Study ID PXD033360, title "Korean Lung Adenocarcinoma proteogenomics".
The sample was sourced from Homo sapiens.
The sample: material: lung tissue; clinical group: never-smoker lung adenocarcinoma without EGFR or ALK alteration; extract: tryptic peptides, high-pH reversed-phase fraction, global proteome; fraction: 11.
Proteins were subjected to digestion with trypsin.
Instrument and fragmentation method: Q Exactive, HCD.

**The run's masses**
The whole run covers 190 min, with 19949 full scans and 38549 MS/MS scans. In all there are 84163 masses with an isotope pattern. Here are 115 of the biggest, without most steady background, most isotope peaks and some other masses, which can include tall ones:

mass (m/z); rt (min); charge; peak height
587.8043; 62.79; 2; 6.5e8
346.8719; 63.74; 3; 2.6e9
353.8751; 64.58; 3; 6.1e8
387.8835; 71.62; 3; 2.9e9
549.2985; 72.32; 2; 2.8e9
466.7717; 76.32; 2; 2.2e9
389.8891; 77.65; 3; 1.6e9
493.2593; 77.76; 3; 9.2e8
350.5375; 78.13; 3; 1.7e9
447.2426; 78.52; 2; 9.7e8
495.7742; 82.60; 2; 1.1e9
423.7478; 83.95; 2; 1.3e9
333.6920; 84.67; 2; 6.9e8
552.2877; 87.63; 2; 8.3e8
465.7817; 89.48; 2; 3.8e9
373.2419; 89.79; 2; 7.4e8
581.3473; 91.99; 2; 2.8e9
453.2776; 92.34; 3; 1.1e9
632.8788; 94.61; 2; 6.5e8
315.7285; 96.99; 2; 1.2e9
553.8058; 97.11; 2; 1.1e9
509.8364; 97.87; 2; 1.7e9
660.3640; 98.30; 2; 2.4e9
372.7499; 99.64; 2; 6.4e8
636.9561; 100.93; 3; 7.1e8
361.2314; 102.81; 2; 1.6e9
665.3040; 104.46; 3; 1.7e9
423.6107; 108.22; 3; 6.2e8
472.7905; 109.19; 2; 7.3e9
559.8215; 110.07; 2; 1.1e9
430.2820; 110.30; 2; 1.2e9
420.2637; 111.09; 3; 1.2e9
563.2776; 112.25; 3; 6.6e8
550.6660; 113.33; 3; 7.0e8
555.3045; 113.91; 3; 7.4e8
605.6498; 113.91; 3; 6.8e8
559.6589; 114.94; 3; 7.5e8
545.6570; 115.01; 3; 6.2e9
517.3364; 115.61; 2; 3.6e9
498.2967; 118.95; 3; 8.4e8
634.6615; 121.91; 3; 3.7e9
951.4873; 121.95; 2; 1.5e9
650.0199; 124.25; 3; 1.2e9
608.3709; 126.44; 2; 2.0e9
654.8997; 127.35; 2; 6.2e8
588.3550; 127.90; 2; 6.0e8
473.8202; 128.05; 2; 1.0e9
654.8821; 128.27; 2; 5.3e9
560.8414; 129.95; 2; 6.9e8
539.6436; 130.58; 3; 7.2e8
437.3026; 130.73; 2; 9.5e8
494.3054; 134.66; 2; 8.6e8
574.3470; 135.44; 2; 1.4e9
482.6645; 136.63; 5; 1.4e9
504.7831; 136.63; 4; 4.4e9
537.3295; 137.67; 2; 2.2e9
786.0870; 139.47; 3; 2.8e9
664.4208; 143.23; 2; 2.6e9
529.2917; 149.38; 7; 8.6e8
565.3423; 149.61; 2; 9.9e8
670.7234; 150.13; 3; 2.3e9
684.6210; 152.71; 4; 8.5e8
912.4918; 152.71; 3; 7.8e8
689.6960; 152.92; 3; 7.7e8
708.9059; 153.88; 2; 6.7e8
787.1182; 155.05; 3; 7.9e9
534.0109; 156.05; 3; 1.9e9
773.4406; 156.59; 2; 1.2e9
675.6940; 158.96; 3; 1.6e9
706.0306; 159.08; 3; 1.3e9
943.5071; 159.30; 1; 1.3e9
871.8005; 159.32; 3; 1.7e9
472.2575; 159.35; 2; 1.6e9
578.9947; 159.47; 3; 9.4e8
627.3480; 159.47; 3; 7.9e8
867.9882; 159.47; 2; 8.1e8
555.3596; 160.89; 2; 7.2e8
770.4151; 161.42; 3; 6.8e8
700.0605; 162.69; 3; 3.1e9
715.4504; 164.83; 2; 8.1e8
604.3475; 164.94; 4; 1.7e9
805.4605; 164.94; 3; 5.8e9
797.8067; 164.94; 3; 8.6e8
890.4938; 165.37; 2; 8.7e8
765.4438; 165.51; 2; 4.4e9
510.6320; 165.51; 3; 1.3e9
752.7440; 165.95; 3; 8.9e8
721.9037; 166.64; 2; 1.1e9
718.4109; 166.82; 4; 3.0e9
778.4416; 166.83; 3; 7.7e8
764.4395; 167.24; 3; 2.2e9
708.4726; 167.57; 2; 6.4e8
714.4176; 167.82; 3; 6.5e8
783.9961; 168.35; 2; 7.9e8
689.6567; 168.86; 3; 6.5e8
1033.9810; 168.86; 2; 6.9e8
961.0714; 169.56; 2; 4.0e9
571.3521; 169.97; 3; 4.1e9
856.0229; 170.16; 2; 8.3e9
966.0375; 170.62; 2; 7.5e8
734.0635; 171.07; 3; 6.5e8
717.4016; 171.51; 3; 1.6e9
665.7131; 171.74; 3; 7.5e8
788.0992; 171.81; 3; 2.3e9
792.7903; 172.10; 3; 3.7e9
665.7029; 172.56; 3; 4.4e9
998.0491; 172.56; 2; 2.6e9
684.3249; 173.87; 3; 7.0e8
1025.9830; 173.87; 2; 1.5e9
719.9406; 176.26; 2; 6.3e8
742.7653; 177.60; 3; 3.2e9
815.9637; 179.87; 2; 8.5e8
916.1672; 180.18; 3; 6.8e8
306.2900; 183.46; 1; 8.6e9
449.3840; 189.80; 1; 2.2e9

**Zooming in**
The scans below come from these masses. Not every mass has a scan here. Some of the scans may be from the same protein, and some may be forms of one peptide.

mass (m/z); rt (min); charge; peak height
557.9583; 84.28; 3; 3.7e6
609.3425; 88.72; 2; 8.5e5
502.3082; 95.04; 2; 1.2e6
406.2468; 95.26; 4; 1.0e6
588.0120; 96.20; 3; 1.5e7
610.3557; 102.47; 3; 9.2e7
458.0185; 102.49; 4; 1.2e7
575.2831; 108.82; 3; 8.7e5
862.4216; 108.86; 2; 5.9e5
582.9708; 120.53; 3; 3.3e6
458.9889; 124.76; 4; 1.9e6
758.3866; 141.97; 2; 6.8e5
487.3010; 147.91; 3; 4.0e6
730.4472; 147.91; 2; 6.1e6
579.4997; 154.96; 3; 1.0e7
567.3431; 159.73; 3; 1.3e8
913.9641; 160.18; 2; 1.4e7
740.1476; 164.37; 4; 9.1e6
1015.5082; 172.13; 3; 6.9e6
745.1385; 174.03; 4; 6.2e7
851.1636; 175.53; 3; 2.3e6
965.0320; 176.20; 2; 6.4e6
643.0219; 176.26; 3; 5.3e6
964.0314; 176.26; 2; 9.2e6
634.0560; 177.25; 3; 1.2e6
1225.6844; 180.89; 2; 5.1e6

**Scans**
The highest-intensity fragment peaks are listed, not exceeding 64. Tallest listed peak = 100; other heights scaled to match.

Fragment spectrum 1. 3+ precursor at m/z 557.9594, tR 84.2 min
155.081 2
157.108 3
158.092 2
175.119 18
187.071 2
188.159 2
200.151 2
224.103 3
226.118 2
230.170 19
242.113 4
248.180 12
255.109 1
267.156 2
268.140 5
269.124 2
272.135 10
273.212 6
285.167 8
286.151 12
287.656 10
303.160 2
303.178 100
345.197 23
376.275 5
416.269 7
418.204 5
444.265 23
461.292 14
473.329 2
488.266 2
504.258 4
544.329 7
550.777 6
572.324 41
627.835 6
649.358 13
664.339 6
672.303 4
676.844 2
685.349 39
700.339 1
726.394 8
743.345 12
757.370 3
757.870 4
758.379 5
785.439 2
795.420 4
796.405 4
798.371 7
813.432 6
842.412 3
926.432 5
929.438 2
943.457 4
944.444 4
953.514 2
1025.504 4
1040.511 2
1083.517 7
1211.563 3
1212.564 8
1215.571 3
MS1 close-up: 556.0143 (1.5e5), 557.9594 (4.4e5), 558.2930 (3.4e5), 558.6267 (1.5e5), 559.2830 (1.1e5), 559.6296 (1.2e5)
Peptide: [TMT6plex]-DVQPGSVADRDQR
Match confidence: high, 99%
Fragment annotation: 303.178 is y2 | 572.324 is b3 | 685.349 is b11++ | 345.197 is b1 | 444.265 is b2 | 230.170 is cleaved tag | 175.119 is y1 | 286.151 is y2-NH3 | 743.345 is y6-NH3 | 287.656 is y4++ | 272.135 is int. DR | 726.394 is b5 | 285.167 is y2-H2O | 416.269 is a2 | 1083.517 is y10-NH3 | 544.329 is a3 | 813.432 is b6 | 627.835 is b10++ | 550.777 is y10++ | 664.339 is y12++ | 418.204 is y3 | 796.405 is b6-NH3 | 242.113 is int. PGS | 795.420 is b6-H2O | 672.303 is y5-NH3 | 842.412 is y7-NH3 | 157.108 is y1-H2O | 224.103 is int. PGS-H2O | 155.081 is int. PG | 929.438 is y8-NH3 | 785.439 is a6 | 187.071 is int. AD | 226.118 is int. QP | 158.092 is y1-NH3

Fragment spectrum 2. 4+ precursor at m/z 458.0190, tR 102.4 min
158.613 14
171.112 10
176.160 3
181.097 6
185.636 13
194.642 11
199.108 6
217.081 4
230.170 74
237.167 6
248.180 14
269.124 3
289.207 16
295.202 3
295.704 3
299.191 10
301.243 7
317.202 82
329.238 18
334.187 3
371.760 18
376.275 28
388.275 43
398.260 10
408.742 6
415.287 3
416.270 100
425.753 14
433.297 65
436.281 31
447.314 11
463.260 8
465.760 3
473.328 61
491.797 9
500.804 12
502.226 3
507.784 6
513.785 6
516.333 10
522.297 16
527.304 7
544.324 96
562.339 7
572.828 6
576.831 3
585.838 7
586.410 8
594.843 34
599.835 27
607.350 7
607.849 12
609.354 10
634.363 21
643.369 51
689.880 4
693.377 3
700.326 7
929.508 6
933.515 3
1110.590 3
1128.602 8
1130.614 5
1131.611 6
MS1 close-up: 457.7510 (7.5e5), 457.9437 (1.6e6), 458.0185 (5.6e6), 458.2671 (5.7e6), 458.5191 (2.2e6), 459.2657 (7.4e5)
Peptide: [TMT6plex]-SVQPTSEERIPK[TMT6plex]
Match confidence: high, 99%
Fragment annotation: 416.270 is b2 | 544.324 is b3 | 317.202 is b1 | 230.170 is cleaved tag | 473.328 is y2 | 643.369 is y9++ | 388.275 is a2 | 594.843 is y8++ | 436.281 is y5++ | 376.275 is y1 | 634.363 is y9-H2O++ | 371.760 is y4++ | 289.207 is a1 | 500.804 is y6++ | 171.112 is int. PT-CO | 398.260 is b2-H2O | 516.333 is a3 | 491.797 is y6-H2O++ | 586.410 is y3 | 527.304 is b3-NH3 | 585.838 is y8-H2O++ | 700.326 is int. PTSEER | 237.167 is y2++ | 199.108 is int. PT | 181.097 is int. PT-H2O | 217.081 is int. SE | 502.226 is int. SEER

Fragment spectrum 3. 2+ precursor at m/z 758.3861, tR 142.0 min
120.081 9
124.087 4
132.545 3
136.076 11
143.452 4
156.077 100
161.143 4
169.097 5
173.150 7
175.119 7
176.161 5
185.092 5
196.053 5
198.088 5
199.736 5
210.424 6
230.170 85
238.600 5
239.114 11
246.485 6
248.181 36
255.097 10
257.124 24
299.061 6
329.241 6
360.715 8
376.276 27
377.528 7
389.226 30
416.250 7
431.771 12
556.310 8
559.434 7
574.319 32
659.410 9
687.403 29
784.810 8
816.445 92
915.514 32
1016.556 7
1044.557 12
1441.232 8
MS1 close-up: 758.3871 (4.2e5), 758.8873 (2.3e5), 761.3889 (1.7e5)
Peptide: [TMT6plex]-WGTIEVENTTH
Match confidence: high, 99%
Fragment annotation: 156.077 is y1 | 816.445 is b5 | 230.170 is cleaved tag | 574.319 is b3 | 915.514 is b6 | 687.403 is b4 | 257.124 is y2 | 1044.557 is b7 | 239.114 is y2-H2O | 659.410 is a4 | 556.310 is b3-H2O | 1016.556 is a7 | 416.250 is b1

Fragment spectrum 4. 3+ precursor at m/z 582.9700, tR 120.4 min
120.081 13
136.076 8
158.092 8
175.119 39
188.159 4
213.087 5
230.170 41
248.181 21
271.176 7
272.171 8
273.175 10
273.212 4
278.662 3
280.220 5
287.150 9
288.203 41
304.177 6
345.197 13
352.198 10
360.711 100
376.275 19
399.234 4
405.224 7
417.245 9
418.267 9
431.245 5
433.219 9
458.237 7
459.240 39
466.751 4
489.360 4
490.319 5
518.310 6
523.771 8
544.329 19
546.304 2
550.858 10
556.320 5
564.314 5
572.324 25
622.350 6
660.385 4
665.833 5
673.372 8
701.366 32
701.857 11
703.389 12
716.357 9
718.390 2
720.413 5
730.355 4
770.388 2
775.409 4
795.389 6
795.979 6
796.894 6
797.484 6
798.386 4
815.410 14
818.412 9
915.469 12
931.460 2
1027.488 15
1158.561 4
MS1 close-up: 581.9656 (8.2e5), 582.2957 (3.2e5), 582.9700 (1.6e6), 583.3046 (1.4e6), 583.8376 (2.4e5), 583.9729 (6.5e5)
Peptide: [TMT6plex]-DNLENPDFREIR
Match confidence: high, 99%
Fragment annotation: 360.711 is y5++ | 230.170 is cleaved tag | 288.203 is y2 | 459.240 is b2 | 175.119 is y1 | 701.366 is b4 | 572.324 is b3 | 544.329 is a3 | 1027.488 is b7 | 815.410 is b5 | 345.197 is b1 | 120.081 is imm. F | 915.469 is y7-NH3 | 703.389 is y5-NH3 | 701.857 is y11++ | 352.198 is y5-NH3++ | 818.412 is y6-NH3 | 417.245 is y3 | 433.219 is int. FRE | 673.372 is a4 | 158.092 is y1-NH3 | 523.771 is y8++ | 271.176 is y2-NH3 | 458.237 is y7-NH3++ | 304.177 is int. FR | 556.320 is y4-NH3 | 720.413 is y5 | 213.087 is int. PD | 665.833 is b9++ | 431.245 is a2 | 1158.561 is y9-NH3 | 466.751 is y7++ | 399.234 is y3-H2O | 730.355 is b10++ | 798.386 is b5-NH3 | 278.662 is y4-NH3++ | 546.304 is int. FREI

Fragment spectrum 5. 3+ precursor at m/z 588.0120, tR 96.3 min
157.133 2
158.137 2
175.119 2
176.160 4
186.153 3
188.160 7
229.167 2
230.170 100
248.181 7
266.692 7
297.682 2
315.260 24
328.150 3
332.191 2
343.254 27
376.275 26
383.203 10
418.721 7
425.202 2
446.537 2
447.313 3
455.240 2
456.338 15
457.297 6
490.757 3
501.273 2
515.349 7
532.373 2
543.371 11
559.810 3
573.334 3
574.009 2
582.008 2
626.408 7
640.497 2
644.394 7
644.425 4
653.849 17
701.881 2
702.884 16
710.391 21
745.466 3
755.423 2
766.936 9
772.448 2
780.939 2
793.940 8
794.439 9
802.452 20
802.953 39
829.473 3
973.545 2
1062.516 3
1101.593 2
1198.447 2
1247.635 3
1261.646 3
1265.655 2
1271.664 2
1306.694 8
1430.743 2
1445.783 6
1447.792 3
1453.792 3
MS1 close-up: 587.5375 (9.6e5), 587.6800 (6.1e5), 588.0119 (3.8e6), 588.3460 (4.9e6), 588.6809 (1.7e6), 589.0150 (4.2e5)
Peptide: [TMT6plex]-IISTTNGGQERK[TMT6plex]
Match confidence: high, 99%
Fragment annotation: 230.170 is cleaved tag | 343.254 is b1 | 376.275 is y1 | 315.260 is a1 | 710.391 is y11++ | 653.849 is y10++ | 456.338 is b2 | 543.371 is b3 | 1306.694 is y10 | 515.349 is y2-NH3 | 644.394 is y3-NH3 | 626.408 is b4-H2O | 266.692 is y2++ | 644.425 is b4 | 559.810 is y8++ | 745.466 is b5 | 829.473 is y5-NH3 | 973.545 is b8 | 772.448 is y4-NH3 | 701.881 is y11-NH3++ | 582.008 is precursor-H2O+++ | 532.373 is y2

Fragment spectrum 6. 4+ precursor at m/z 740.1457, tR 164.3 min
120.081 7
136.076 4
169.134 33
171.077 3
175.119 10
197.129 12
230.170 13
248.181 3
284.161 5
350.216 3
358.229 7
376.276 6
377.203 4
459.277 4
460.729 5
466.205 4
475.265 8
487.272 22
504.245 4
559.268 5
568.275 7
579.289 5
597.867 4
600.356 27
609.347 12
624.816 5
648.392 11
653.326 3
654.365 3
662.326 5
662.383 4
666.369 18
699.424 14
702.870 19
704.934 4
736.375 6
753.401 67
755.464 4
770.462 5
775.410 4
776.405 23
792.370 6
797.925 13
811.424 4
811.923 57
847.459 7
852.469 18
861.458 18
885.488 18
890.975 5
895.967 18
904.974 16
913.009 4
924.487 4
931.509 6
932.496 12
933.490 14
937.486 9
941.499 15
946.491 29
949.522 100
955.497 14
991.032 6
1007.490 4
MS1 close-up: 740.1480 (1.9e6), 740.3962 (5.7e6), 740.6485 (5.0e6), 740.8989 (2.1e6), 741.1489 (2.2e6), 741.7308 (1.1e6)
Peptide: [TMT6plex]-GAEIVADTFRDFAVSTVPVSGPSHLR
Match confidence: high, 99%
Fragment annotation: 949.522 is y9 | 753.401 is y7 | 811.923 is b13++ | 169.134 is int. VP-CO | 946.491 is b16-H2O++ | 600.356 is b4 | 776.405 is b12++ | 487.272 is b3 | 702.870 is b11++ | 885.488 is b7 | 861.458 is b14++ | 852.469 is y8 | 666.369 is y6 | 895.967 is b15-H2O++ | 904.974 is b15++ | 699.424 is b5 | 955.497 is b16++ | 230.170 is cleaved tag | 932.496 is y9-NH3 | 609.347 is y5 | 197.129 is int. VP | 175.119 is y1 | 475.265 is y9++ | 120.081 is imm. F | 358.229 is b2 | 736.375 is y7-NH3 | 931.509 is y9-H2O | 770.462 is b6 | 284.161 is int. PVS | 377.203 is y7++ | 459.277 is a3

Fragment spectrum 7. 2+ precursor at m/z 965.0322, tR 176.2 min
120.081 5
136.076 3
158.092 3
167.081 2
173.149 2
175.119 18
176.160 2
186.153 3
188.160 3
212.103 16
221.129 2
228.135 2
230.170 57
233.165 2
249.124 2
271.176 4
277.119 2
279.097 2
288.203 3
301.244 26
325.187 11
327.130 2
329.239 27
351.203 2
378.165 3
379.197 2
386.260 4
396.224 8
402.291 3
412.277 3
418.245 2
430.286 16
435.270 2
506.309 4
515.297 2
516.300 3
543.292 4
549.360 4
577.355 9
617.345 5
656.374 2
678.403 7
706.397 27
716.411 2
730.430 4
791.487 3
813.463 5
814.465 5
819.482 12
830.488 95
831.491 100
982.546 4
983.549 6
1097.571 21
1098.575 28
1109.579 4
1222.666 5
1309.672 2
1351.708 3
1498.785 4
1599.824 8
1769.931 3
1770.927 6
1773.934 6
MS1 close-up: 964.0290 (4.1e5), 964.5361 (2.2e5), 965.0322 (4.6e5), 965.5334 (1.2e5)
Peptide: [TMT6plex]-VTFEIYDPNLAFLR selected as M+2
Match confidence: high, 99%
Fragment annotation: 831.491 is y7 isotope | 830.488 is y7 | 230.170 is cleaved tag | 1098.575 is b7 isotope | 706.397 is b4 | 329.239 is b1 | 301.244 is a1 | 1097.571 is b7 | 175.119 is y1 | 430.286 is b2 | 212.103 is int. PN | 819.482 is b5 | 325.187 is int. PNL | 577.355 is b3 | 396.224 is int. PNLA | 678.403 is a4 | 983.549 is b6 isotope | 120.081 is imm. F | 814.465 is y7-NH3 isotope | 813.463 is y7-NH3 | 982.546 is b6 | 543.292 is int. PNLAF | 549.360 is a3 | 271.176 is y2-NH3 | 506.309 is y4 | 158.092 is y1-NH3 | 412.277 is b2-H2O | 136.076 is imm. Y | 791.487 is a5 | 402.291 is a2 | 288.203 is y2 | 378.165 is int. TFE | 221.129 is int. TF-CO | 327.130 is int. DPN | 418.245 is y3-NH3 | 716.411 is y6-NH3 | 249.124 is int. TF | 228.135 is int. NL | 277.119 is int. FE | 435.270 is y3 | 656.374 is int. PNLAFL | 279.097 is int. YD

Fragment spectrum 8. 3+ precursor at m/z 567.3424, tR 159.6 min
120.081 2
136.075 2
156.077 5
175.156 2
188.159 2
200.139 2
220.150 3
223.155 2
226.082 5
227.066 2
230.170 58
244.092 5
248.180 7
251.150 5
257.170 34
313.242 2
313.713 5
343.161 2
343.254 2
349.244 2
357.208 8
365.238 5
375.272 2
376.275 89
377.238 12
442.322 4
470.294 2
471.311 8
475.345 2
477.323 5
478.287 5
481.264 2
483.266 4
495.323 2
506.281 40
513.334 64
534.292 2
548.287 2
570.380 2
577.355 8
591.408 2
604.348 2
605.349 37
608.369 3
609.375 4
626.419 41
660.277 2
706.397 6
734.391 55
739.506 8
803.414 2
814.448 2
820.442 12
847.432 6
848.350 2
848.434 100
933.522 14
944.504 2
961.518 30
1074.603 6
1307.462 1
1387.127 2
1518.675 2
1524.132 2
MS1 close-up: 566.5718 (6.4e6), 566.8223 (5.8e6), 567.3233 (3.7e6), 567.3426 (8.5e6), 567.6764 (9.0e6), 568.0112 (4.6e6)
Peptide: [TMT6plex]-FEVENLILHK[TMT6plex]
Match confidence: high, 99%
Fragment annotation: 848.434 is b5 | 376.275 is y1 | 513.334 is y2 | 230.170 is cleaved tag | 734.391 is b4 | 626.419 is y3 | 506.281 is b2 | 605.349 is b3 | 257.170 is y2++ | 961.518 is b6 | 933.522 is a6 | 820.442 is a5 | 377.238 is b1 | 739.506 is y4 | 577.355 is a3 | 1074.603 is b7 | 706.397 is a4 | 478.287 is a2 | 251.150 is int. LH | 313.713 is y3++ | 244.092 is int. EN | 226.082 is int. EN-H2O | 349.244 is a1 | 495.323 is y2-H2O | 120.081 is imm. F | 343.161 is int. VEN | 223.155 is int. LH-CO

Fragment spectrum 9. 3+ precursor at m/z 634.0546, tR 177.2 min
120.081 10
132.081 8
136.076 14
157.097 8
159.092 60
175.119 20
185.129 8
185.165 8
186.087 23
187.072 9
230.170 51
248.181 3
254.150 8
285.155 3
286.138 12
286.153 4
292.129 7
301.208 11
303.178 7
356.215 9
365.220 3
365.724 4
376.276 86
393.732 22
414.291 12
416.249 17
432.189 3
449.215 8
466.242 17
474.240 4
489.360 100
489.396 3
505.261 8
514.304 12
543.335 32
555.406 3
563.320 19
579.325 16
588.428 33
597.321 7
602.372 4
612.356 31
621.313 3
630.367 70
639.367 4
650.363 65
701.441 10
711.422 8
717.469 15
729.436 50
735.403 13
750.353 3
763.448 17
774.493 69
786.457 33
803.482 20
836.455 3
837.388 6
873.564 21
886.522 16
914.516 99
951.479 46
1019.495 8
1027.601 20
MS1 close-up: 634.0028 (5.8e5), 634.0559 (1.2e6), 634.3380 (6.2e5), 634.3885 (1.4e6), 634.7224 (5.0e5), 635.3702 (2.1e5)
Peptide: [TMT6plex]-ALQ[Deamidated]SVGQIVGEVLK[TMT6plex]
Match confidence: high, 99%
Fragment annotation: 489.360 is y2 | 914.516 is b7 | 376.276 is y1 | 630.367 is b4 | 774.493 is y5 | 230.170 is cleaved tag | 729.436 is b5 | 588.428 is y3 | 786.457 is b6 | 543.335 is b3 | 612.356 is b4-H2O | 186.087 is int. GQ | 873.564 is y6 | 1027.601 is b8 | 886.522 is a7 | 717.469 is y4 | 414.291 is b2 | 286.138 is int. VGE | 301.208 is b1 | 701.441 is a5 | 187.072 is int. GE | 157.097 is int. VG | 711.422 is b5-H2O | 602.372 is a4 | 285.155 is int. VGQ

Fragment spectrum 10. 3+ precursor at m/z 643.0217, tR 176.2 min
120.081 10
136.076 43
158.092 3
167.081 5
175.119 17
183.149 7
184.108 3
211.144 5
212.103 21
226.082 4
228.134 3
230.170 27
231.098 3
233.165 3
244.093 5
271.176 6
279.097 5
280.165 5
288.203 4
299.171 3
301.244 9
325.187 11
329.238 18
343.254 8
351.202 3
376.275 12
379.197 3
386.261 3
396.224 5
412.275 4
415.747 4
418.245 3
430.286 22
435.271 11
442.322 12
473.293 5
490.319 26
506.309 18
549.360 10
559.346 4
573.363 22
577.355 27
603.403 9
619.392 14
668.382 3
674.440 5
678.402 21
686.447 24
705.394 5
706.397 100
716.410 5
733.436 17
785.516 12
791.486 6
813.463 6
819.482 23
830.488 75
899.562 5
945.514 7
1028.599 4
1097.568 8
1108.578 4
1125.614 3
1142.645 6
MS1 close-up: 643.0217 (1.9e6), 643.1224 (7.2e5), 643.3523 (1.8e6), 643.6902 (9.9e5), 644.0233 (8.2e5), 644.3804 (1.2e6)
Peptide: [TMT6plex]-VTFEIYDPNLAFLR
Match confidence: high, 99%
Fragment annotation: 706.397 is b4 | 830.488 is y7 | 136.076 is imm. Y | 230.170 is cleaved tag | 577.355 is b3 | 819.482 is b5 | 430.286 is b2 | 678.402 is a4 | 212.103 is int. PN | 506.309 is y4 | 329.238 is b1 | 733.436 is y6 | 175.119 is y1 | 619.392 is y5 | 435.271 is y3 | 325.187 is int. PNL | 120.081 is imm. F | 549.360 is a3 | 301.244 is a1 | 1097.568 is b7 | 945.514 is y8 | 791.486 is a5 | 813.463 is y7-NH3 | 271.176 is y2-NH3 | 716.410 is y6-NH3 | 396.224 is int. PNLA | 279.097 is int. YD | 412.275 is b2-H2O | 559.346 is b3-H2O | 288.203 is y2 | 1108.578 is y9 | 415.747 is y7++ | 158.092 is y1-NH3 | 184.108 is int. PN-CO | 228.134 is int. NL | 418.245 is y3-NH3 | 299.171 is int. NLA

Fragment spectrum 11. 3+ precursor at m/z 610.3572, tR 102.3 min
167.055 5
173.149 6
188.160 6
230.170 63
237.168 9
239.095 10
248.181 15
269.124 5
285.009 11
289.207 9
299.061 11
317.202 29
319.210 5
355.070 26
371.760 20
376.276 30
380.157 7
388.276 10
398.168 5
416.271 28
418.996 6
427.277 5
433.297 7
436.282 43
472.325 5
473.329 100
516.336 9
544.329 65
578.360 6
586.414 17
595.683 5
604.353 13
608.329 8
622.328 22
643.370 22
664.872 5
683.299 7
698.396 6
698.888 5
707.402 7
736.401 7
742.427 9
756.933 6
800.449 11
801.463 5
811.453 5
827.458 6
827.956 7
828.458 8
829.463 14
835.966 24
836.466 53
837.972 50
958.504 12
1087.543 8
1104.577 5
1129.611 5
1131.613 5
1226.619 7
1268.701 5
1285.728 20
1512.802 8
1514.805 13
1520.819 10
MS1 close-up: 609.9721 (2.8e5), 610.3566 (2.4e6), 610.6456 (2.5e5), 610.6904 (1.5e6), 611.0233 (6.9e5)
Same neutral mass as scan 2, at another charge and at about the same time. The peaks in common include that scan's b3, y1, y2, y2++, y3, y4++, y5++ and y9++.
Peptide: [TMT6plex]-SVQPTSEERIPK[TMT6plex]
Match confidence: high, 99%
Fragment annotation: 473.329 is y2 | 544.329 is b3 | 230.170 is cleaved tag | 436.282 is y5++ | 376.276 is y1 | 317.202 is b1 | 416.271 is b2 | 643.370 is y9++ | 622.328 is b9++ | 371.760 is y4++ | 1285.728 is y9 | 586.414 is y3 | 829.463 is b6 | 604.353 is precursor-H2O+++ | 958.504 is b7 | 388.276 is a2 | 516.336 is a3 | 289.207 is a1 | 237.168 is y2++ | 742.427 is b5 | 1087.543 is b8 | 707.402 is y10++ | 1226.619 is b9-NH3 | 698.396 is y10-H2O++ | 756.933 is y11++ | 811.453 is b6-H2O | 698.888 is y10-NH3++ | 1268.701 is y9-NH3 | 801.463 is a6 | 427.277 is y5-H2O++

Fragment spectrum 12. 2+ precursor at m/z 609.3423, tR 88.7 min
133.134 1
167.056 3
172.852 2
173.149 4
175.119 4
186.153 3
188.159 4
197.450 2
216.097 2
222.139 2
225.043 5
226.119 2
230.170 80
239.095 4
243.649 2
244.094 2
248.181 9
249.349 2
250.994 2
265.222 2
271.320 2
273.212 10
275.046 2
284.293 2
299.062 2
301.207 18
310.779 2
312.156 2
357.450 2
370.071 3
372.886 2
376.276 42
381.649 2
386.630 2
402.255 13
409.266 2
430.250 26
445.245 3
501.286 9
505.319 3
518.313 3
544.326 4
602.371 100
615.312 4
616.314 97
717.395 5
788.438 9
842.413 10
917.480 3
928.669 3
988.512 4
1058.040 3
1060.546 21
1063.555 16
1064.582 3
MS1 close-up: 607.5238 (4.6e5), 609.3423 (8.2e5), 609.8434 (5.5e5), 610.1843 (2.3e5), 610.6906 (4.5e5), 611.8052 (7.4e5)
Peptide: [TMT6plex]-AEADPEK[TMT6plex]
Match confidence: high, 99%
Fragment annotation: 602.371 is y3 | 616.314 is b4 | 230.170 is cleaved tag | 376.276 is y1 | 430.250 is b2 | 301.207 is b1 | 402.255 is a2 | 273.212 is a1 | 842.413 is b6 | 788.438 is y5 | 501.286 is b3 | 717.395 is y4 | 505.319 is y2 | 917.480 is y6

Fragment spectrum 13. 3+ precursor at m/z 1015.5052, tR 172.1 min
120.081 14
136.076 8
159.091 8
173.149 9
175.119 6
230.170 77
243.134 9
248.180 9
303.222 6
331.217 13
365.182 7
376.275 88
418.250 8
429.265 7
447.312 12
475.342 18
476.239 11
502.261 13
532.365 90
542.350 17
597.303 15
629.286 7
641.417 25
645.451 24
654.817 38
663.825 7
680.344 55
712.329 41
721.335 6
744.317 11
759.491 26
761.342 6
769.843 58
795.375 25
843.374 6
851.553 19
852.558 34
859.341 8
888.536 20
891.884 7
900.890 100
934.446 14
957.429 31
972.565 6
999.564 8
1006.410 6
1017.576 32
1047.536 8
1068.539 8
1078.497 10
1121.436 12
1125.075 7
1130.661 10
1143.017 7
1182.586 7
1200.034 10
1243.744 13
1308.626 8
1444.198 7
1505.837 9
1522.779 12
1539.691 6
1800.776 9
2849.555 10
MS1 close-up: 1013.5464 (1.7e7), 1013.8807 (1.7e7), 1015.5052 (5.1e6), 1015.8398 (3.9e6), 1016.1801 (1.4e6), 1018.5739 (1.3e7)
Peptide: [TMT6plex]-TSFDDRLEDDDFDLIEENLGVK[TMT6plex] selected as M+1
Match confidence: fairly high, 90%
Fragment annotation: 900.890 is b13++ | 532.365 is y3 | 376.275 is y1 | 230.170 is cleaved tag | 769.843 is b11++ | 680.344 is b4 | 712.329 is b10++ | 654.817 is b9++ | 1017.576 is y7 | 957.429 is b14++ | 759.491 is y5 | 795.375 is b5 | 645.451 is y4 | 888.536 is y6 | 475.342 is y2 | 597.303 is b8++ | 934.446 is b6-NH3 | 120.081 is imm. F | 331.217 is b1 | 1243.744 is y9 | 476.239 is b6++ | 1078.497 is b16++ | 1130.661 is y8 | 1200.034 is b18++ | 1800.776 is b13 | 1505.837 is y11 | 243.134 is int. LE | 418.250 is b2 | 999.564 is y7-H2O | 1047.536 is b7-NH3 | 1308.626 is b9 | 1125.075 is y17++ | 1143.017 is b17++ | 1182.586 is y18++ | 891.884 is b13-H2O++ | 843.374 is b12++ | 303.222 is a1

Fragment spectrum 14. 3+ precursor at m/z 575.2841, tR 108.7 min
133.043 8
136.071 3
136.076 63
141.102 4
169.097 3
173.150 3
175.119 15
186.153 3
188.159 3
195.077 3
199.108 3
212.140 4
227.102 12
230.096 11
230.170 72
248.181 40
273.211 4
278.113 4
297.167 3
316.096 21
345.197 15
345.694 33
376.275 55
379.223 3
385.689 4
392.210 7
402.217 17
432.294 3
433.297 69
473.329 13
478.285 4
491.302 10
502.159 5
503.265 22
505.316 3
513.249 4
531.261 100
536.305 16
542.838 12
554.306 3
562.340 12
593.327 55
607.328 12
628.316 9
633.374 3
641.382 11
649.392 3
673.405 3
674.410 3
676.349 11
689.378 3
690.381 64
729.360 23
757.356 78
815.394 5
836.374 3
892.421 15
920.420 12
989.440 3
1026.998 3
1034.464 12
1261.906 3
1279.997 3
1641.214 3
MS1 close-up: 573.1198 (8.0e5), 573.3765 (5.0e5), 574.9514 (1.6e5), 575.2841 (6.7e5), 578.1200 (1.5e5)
Peptide: [TMT6plex]-DGEPEYNPC[Carbamidomethyl]GK[TMT6plex]
Match confidence: high, 99%
Fragment annotation: 531.261 is b3 | 757.356 is b5 | 230.170 is cleaved tag | 433.297 is y2 | 690.381 is y4 | 136.076 is imm. Y | 593.327 is y3 | 376.275 is y1 | 345.694 is y4++ | 729.360 is a5 | 503.265 is a3 | 402.217 is b2 | 345.197 is b1 | 892.421 is a6 | 1034.464 is b7 | 920.420 is b6 | 227.102 is int. EP | 628.316 is b4 | 133.043 is imm. C(cam) | 278.113 is int. YN | 513.249 is b3-H2O | 297.167 is y3++ | 199.108 is int. EP-CO

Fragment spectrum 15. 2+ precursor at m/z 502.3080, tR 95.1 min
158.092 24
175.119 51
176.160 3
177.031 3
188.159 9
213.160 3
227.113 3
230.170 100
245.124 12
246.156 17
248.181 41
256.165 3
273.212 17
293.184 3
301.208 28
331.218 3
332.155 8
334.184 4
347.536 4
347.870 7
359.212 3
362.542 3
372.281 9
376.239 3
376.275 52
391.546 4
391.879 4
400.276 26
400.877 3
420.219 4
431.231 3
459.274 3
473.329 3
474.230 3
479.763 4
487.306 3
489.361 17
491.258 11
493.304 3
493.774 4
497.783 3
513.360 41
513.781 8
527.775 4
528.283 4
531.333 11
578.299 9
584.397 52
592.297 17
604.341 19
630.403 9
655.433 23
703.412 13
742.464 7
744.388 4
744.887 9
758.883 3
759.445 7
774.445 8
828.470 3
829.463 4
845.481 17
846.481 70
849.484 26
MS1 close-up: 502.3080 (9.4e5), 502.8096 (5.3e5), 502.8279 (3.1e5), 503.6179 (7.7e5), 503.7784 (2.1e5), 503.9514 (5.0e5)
Peptide: [TMT6plex]-AVLAASSR
Match confidence: high, 99%
Fragment annotation: 230.170 is cleaved tag | 584.397 is b4 | 175.119 is y1 | 513.360 is b3 | 301.208 is b1 | 400.276 is b2 | 158.092 is y1-NH3 | 655.433 is b5 | 604.341 is y6 | 273.212 is a1 | 703.412 is y7 | 245.124 is y2-NH3 | 491.258 is y5 | 372.281 is a2 | 332.155 is y3-NH3 | 742.464 is b6 | 420.219 is y4 | 493.304 is precursor-H2O++ | 474.230 is y5-NH3 | 256.165 is int. LAA

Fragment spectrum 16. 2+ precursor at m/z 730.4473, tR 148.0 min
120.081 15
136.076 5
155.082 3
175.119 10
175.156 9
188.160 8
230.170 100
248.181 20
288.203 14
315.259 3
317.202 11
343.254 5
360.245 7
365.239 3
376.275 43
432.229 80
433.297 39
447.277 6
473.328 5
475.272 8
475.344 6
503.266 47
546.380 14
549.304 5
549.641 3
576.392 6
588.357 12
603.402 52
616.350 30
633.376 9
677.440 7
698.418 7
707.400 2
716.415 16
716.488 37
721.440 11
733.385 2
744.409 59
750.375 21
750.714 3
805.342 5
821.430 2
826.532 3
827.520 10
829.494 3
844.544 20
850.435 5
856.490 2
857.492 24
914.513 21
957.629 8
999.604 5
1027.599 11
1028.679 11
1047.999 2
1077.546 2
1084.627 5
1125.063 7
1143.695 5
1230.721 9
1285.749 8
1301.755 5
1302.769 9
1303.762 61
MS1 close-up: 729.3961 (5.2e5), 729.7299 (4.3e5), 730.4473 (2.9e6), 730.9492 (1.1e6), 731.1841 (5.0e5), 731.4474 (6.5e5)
Peptide: [TMT6plex]-SDALQLGLGK[TMT6plex]
Match confidence: high, 99%
Fragment annotation: 230.170 is cleaved tag | 432.229 is b2 | 744.409 is b5 | 603.402 is y4 | 503.266 is b3 | 376.275 is y1 | 433.297 is y2 | 716.488 is y5 | 616.350 is b4 | 857.492 is b6 | 914.513 is b7 | 844.544 is y6 | 716.415 is a5 | 546.380 is y3 | 588.357 is a4 | 1027.599 is b8 | 317.202 is b1 | 721.440 is precursor-H2O++ | 827.520 is y6-NH3 | 957.629 is y7 | 475.272 is a3 | 1143.695 is y9 | 1084.627 is b9 | 999.604 is a8 | 829.494 is a6

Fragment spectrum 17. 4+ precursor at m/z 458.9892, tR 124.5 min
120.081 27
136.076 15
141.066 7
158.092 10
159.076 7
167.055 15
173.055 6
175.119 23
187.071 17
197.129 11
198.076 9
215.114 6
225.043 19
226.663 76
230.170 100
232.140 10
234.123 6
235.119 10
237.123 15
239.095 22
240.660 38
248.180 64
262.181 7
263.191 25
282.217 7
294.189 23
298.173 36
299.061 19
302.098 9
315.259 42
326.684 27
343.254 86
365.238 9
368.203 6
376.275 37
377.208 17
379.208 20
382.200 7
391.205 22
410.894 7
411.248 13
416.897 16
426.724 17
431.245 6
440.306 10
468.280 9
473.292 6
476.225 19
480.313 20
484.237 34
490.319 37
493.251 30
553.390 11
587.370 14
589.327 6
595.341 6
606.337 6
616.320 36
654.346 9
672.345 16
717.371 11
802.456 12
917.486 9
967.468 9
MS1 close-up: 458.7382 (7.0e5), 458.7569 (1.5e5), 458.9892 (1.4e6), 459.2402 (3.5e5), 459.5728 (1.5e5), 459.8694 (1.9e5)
Peptide: [TMT6plex]-IHDGEADIM[Oxidation]INFGR
Match confidence: fairly high, 90%
Fragment annotation: 230.170 is cleaved tag | 343.254 is b1 | 315.259 is a1 | 240.660 is b2++ | 298.173 is b3++ | 484.237 is b7++ | 493.251 is y4 | 120.081 is imm. F | 326.684 is b4++ | 175.119 is y1 | 391.205 is b5++ | 379.208 is y3 | 480.313 is b2 | 476.225 is y4-NH3 | 426.724 is b6++ | 802.456 is y7-CH4SO | 232.140 is y2 | 158.092 is y1-NH3 | 917.486 is y8-CH4SO | 967.468 is b7 | 302.098 is int. DGE | 382.200 is b5-H2O++ | 595.341 is b3 | 215.114 is y2-NH3 | 606.337 is y5

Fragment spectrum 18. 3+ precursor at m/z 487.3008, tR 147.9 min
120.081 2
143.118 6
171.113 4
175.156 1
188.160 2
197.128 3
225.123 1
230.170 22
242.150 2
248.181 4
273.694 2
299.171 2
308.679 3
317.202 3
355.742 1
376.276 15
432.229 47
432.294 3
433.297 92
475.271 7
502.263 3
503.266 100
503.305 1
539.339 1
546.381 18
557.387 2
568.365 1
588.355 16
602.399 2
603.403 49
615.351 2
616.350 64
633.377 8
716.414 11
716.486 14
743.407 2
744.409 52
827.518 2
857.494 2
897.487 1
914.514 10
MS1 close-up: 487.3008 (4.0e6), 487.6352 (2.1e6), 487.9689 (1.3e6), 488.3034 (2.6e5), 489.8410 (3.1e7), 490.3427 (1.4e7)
The same neutral mass as scan 16, at another charge and at about the same time. The peaks in common include scan 16's b5, b6, b7, y1, y2, y3, y4 and y5.
Peptide: [TMT6plex]-SDALQLGLGK[TMT6plex]
Match confidence: high, 99%
Fragment annotation: 503.266 is b3 | 433.297 is y2 | 616.350 is b4 | 744.409 is b5 | 603.403 is y4 | 432.229 is b2 | 230.170 is cleaved tag | 546.381 is y3 | 588.355 is a4 | 376.276 is y1 | 716.486 is y5 | 716.414 is a5 | 914.514 is b7 | 475.271 is a3 | 143.118 is int. LG-CO | 171.113 is int. LG | 317.202 is b1 | 857.494 is b6 | 242.150 is int. LQ | 273.694 is y3++ | 299.171 is int. QLG | 827.518 is y6-NH3 | 897.487 is b7-NH3

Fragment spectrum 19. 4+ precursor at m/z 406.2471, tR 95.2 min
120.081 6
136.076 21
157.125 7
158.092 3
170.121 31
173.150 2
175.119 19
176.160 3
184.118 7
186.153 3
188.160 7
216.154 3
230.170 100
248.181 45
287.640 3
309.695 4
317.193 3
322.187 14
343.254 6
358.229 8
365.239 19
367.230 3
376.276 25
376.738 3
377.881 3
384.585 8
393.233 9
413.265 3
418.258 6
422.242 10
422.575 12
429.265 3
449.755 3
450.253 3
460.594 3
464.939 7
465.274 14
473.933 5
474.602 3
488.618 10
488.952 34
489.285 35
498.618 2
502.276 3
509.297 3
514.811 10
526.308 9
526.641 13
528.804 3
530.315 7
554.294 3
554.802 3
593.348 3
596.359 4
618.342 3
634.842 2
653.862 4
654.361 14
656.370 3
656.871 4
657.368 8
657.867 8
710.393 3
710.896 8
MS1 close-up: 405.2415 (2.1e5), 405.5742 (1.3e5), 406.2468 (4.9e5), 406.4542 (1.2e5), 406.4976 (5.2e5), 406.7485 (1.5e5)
Peptide: not identified

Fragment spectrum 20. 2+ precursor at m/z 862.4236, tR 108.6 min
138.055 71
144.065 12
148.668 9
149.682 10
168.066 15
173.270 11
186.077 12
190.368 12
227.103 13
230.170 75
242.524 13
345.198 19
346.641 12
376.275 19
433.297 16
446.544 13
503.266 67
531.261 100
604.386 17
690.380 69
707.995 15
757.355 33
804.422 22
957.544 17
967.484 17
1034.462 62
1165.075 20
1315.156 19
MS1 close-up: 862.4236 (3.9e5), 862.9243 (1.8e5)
Same neutral mass as scan 14, at another charge and at about the same time. Recurring here: that scan's b1, b3, b5, b7, y1, y2 and y4.
Peptide: [TMT6plex]-DGEPEYNPC[Carbamidomethyl]GK[TMT6plex]
Match confidence: high, 99%
Fragment annotation: 531.261 is b3 | 230.170 is cleaved tag | 690.380 is y4 | 503.266 is a3 | 1034.462 is b7 | 757.355 is b5 | 804.422 is y5 | 376.275 is y1 | 345.198 is b1 | 967.484 is y6 | 433.297 is y2 | 227.103 is int. EP

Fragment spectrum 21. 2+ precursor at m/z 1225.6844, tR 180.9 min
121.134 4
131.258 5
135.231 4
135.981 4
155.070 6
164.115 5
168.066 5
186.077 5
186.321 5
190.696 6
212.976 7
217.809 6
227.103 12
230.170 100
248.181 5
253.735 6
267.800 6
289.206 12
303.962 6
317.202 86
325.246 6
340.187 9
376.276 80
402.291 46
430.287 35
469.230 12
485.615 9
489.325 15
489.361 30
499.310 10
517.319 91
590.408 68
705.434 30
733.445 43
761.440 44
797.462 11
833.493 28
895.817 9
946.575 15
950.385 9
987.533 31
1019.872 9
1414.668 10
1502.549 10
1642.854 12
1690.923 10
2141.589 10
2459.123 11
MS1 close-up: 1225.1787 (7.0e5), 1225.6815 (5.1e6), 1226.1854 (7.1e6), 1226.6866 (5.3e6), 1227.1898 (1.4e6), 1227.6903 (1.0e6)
Peptide: [TMT6plex]-SISPFPELEQFLQDTIK[TMT6plex]
Match confidence: high, 99%
Fragment annotation: 230.170 is cleaved tag | 517.319 is b3 | 317.202 is b1 | 376.276 is y1 | 590.408 is y3 | 402.291 is a2 | 761.440 is b5 | 733.445 is a5 | 430.287 is b2 | 987.533 is b7 | 705.434 is y4 | 489.361 is y2 | 833.493 is y5 | 946.575 is y6 | 489.325 is a3 | 469.230 is int. PELE | 227.103 is int. PE | 289.206 is a1 | 499.310 is b3-H2O | 340.187 is int. PEL

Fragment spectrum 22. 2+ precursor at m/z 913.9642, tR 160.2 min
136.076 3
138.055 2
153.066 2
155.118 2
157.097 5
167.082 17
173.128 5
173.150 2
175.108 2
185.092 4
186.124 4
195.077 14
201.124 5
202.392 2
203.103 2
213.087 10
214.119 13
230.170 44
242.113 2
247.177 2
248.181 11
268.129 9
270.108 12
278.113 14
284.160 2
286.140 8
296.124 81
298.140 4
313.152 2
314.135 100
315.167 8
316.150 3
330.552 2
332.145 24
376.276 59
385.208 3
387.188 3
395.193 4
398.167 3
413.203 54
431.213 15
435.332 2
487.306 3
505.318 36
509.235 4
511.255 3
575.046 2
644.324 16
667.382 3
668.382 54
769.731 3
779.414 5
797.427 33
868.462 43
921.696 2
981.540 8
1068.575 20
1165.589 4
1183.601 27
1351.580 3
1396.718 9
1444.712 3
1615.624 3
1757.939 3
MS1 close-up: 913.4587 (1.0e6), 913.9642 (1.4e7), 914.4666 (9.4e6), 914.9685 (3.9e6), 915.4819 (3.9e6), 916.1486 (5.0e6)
Peptide: [Acetyl]-STTVNVDSLAEYEK[TMT6plex]
Match confidence: high, 99%
Fragment annotation: 314.135 is b3-H2O | 376.276 is y1 | 413.203 is b4-H2O | 668.382 is y3 | 230.170 is cleaved tag | 868.462 is y5 | 505.318 is y2 | 797.427 is y4 | 1183.601 is y8 | 332.145 is b3 | 1068.575 is y7 | 644.324 is b6 | 431.213 is b4 | 214.119 is int. VN | 213.087 is b2-H2O | 1396.718 is y10 | 981.540 is y6 | 315.167 is int. TVN | 779.414 is y4-H2O | 173.128 is int. TV-CO | 201.124 is int. TV | 186.124 is int. VN-CO | 1165.589 is y8-H2O | 298.140 is int. DSL-H2O | 136.076 is imm. Y | 387.188 is int. DSLA | 487.306 is y2-H2O | 316.150 is int. DSL | 203.103 is a2

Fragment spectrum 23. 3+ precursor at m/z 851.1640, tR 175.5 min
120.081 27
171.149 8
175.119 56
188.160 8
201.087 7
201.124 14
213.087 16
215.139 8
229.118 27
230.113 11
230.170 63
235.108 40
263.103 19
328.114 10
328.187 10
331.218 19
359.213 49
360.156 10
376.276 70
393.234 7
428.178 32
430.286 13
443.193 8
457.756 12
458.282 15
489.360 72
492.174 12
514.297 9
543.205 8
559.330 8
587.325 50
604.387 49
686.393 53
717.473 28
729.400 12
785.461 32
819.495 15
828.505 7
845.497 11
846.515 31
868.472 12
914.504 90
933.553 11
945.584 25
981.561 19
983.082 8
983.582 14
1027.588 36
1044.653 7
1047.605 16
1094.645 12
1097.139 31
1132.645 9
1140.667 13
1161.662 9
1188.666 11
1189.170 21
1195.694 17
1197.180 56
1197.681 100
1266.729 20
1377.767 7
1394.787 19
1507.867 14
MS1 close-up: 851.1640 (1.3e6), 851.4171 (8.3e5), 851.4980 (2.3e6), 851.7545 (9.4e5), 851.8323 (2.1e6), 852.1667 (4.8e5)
Peptide: [TMT6plex]-EVEVVEIIQATIIRQNQALR
Match confidence: high, 99%
Fragment annotation: 914.504 is b6 | 230.170 is cleaved tag | 175.119 is y1 | 686.393 is b4 | 587.325 is b3 | 359.213 is b1 | 1027.588 is b7 | 785.461 is b5 | 229.118 is int. VE | 1266.729 is y11-NH3 | 1394.787 is y12-NH3 | 981.561 is y8-NH3 | 331.218 is a1 | 1195.694 is y10-NH3 | 1047.605 is y18++ | 458.282 is b2 | 819.495 is y14++ | 983.582 is y17++ isotope | 201.124 is int. VE-CO | 1507.867 is y13-NH3 | 1140.667 is b8 | 430.286 is a2 | 868.472 is y7-NH3 | 729.400 is y6 | 1094.645 is y9-NH3 | 933.553 is y16++ | 845.497 is precursor-NH3+++ | 328.187 is int. VEV | 1132.645 is b18++ | 983.082 is y17++ | 215.139 is int. TI | 559.330 is a3

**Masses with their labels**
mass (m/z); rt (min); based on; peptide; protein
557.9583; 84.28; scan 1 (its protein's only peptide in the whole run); [TMT6plex]-DVQPGSVADRDQR; PATJ (rests on one peptide)
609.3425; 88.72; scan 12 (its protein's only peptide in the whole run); [TMT6plex]-AEADPEK[TMT6plex]; MTIF2 (rests on one peptide)
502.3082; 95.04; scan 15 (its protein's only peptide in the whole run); [TMT6plex]-AVLAASSR; KLHL25 (rests on one peptide)
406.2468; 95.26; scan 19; unlabelled; -
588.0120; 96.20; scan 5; [TMT6plex]-IISTTNGGQERK[TMT6plex]; MAOB
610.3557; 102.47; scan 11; [TMT6plex]-SVQPTSEERIPK[TMT6plex]; SEPTIN9
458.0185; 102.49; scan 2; [TMT6plex]-SVQPTSEERIPK[TMT6plex]; SEPTIN9
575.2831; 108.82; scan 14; [TMT6plex]-DGEPEYNPC[Carbamidomethyl]GK[TMT6plex]; CAPN7
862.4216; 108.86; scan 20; [TMT6plex]-DGEPEYNPC[Carbamidomethyl]GK[TMT6plex]; CAPN7
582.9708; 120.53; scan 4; [TMT6plex]-DNLENPDFREIR; PLCG2
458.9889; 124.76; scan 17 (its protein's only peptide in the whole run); [TMT6plex]-IHDGEADIM[Oxidation]INFGR; MMP2 (rests on one peptide)
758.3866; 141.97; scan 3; [TMT6plex]-WGTIEVENTTH; SEPTIN9
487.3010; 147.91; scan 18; [TMT6plex]-SDALQLGLGK[TMT6plex]; PLAU
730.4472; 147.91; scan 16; [TMT6plex]-SDALQLGLGK[TMT6plex]; PLAU
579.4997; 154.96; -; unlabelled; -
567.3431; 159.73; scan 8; [TMT6plex]-FEVENLILHK[TMT6plex]; PLAU
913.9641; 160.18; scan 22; [Acetyl]-STTVNVDSLAEYEK[TMT6plex]; PLCG2
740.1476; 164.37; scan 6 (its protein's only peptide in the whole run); [TMT6plex]-GAEIVADTFRDFAVSTVPVSGPSHLR; DDAH2 (rests on one peptide)
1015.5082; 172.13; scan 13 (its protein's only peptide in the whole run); [TMT6plex]-TSFDDRLEDDDFDLIEENLGVK[TMT6plex] selected as M+1; SUPT6H (rests on one peptide)
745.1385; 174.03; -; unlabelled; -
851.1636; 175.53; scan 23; [TMT6plex]-EVEVVEIIQATIIRQNQALR; MVP
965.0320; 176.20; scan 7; [TMT6plex]-VTFEIYDPNLAFLR selected as M+2; PLCG2
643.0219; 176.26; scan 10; [TMT6plex]-VTFEIYDPNLAFLR; PLCG2
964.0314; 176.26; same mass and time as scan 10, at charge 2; [TMT6plex]-VTFEIYDPNLAFLR; PLCG2
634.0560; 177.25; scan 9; [TMT6plex]-ALQ[Deamidated]SVGQIVGEVLK[TMT6plex]; PSMC6
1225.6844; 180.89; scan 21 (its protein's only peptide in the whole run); [TMT6plex]-SISPFPELEQFLQDTIK[TMT6plex]; FLAD1 (rests on one peptide)

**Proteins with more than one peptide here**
- Scans 2, 3 and 11: 2 peptides of Septin-9 (SEPTIN9, Q9UHD8). These scans cover residues 327-338 and 520-530 of its 586 residues.
- Scans 4, 7, 10 and 22: 3 peptides of 1-phosphatidylinositol 4,5-bisphosphate phosphodiesterase gamma-2 (PLCG2, P16885). These scans cover residues 2-15, 945-956 and 1120-1133 of its 1265 residues.
- Scans 8, 16 and 18: 2 peptides of Urokinase-type plasminogen activator (PLAU, P00749). These scans cover residues 109-118 and 254-263 of its 431 residues.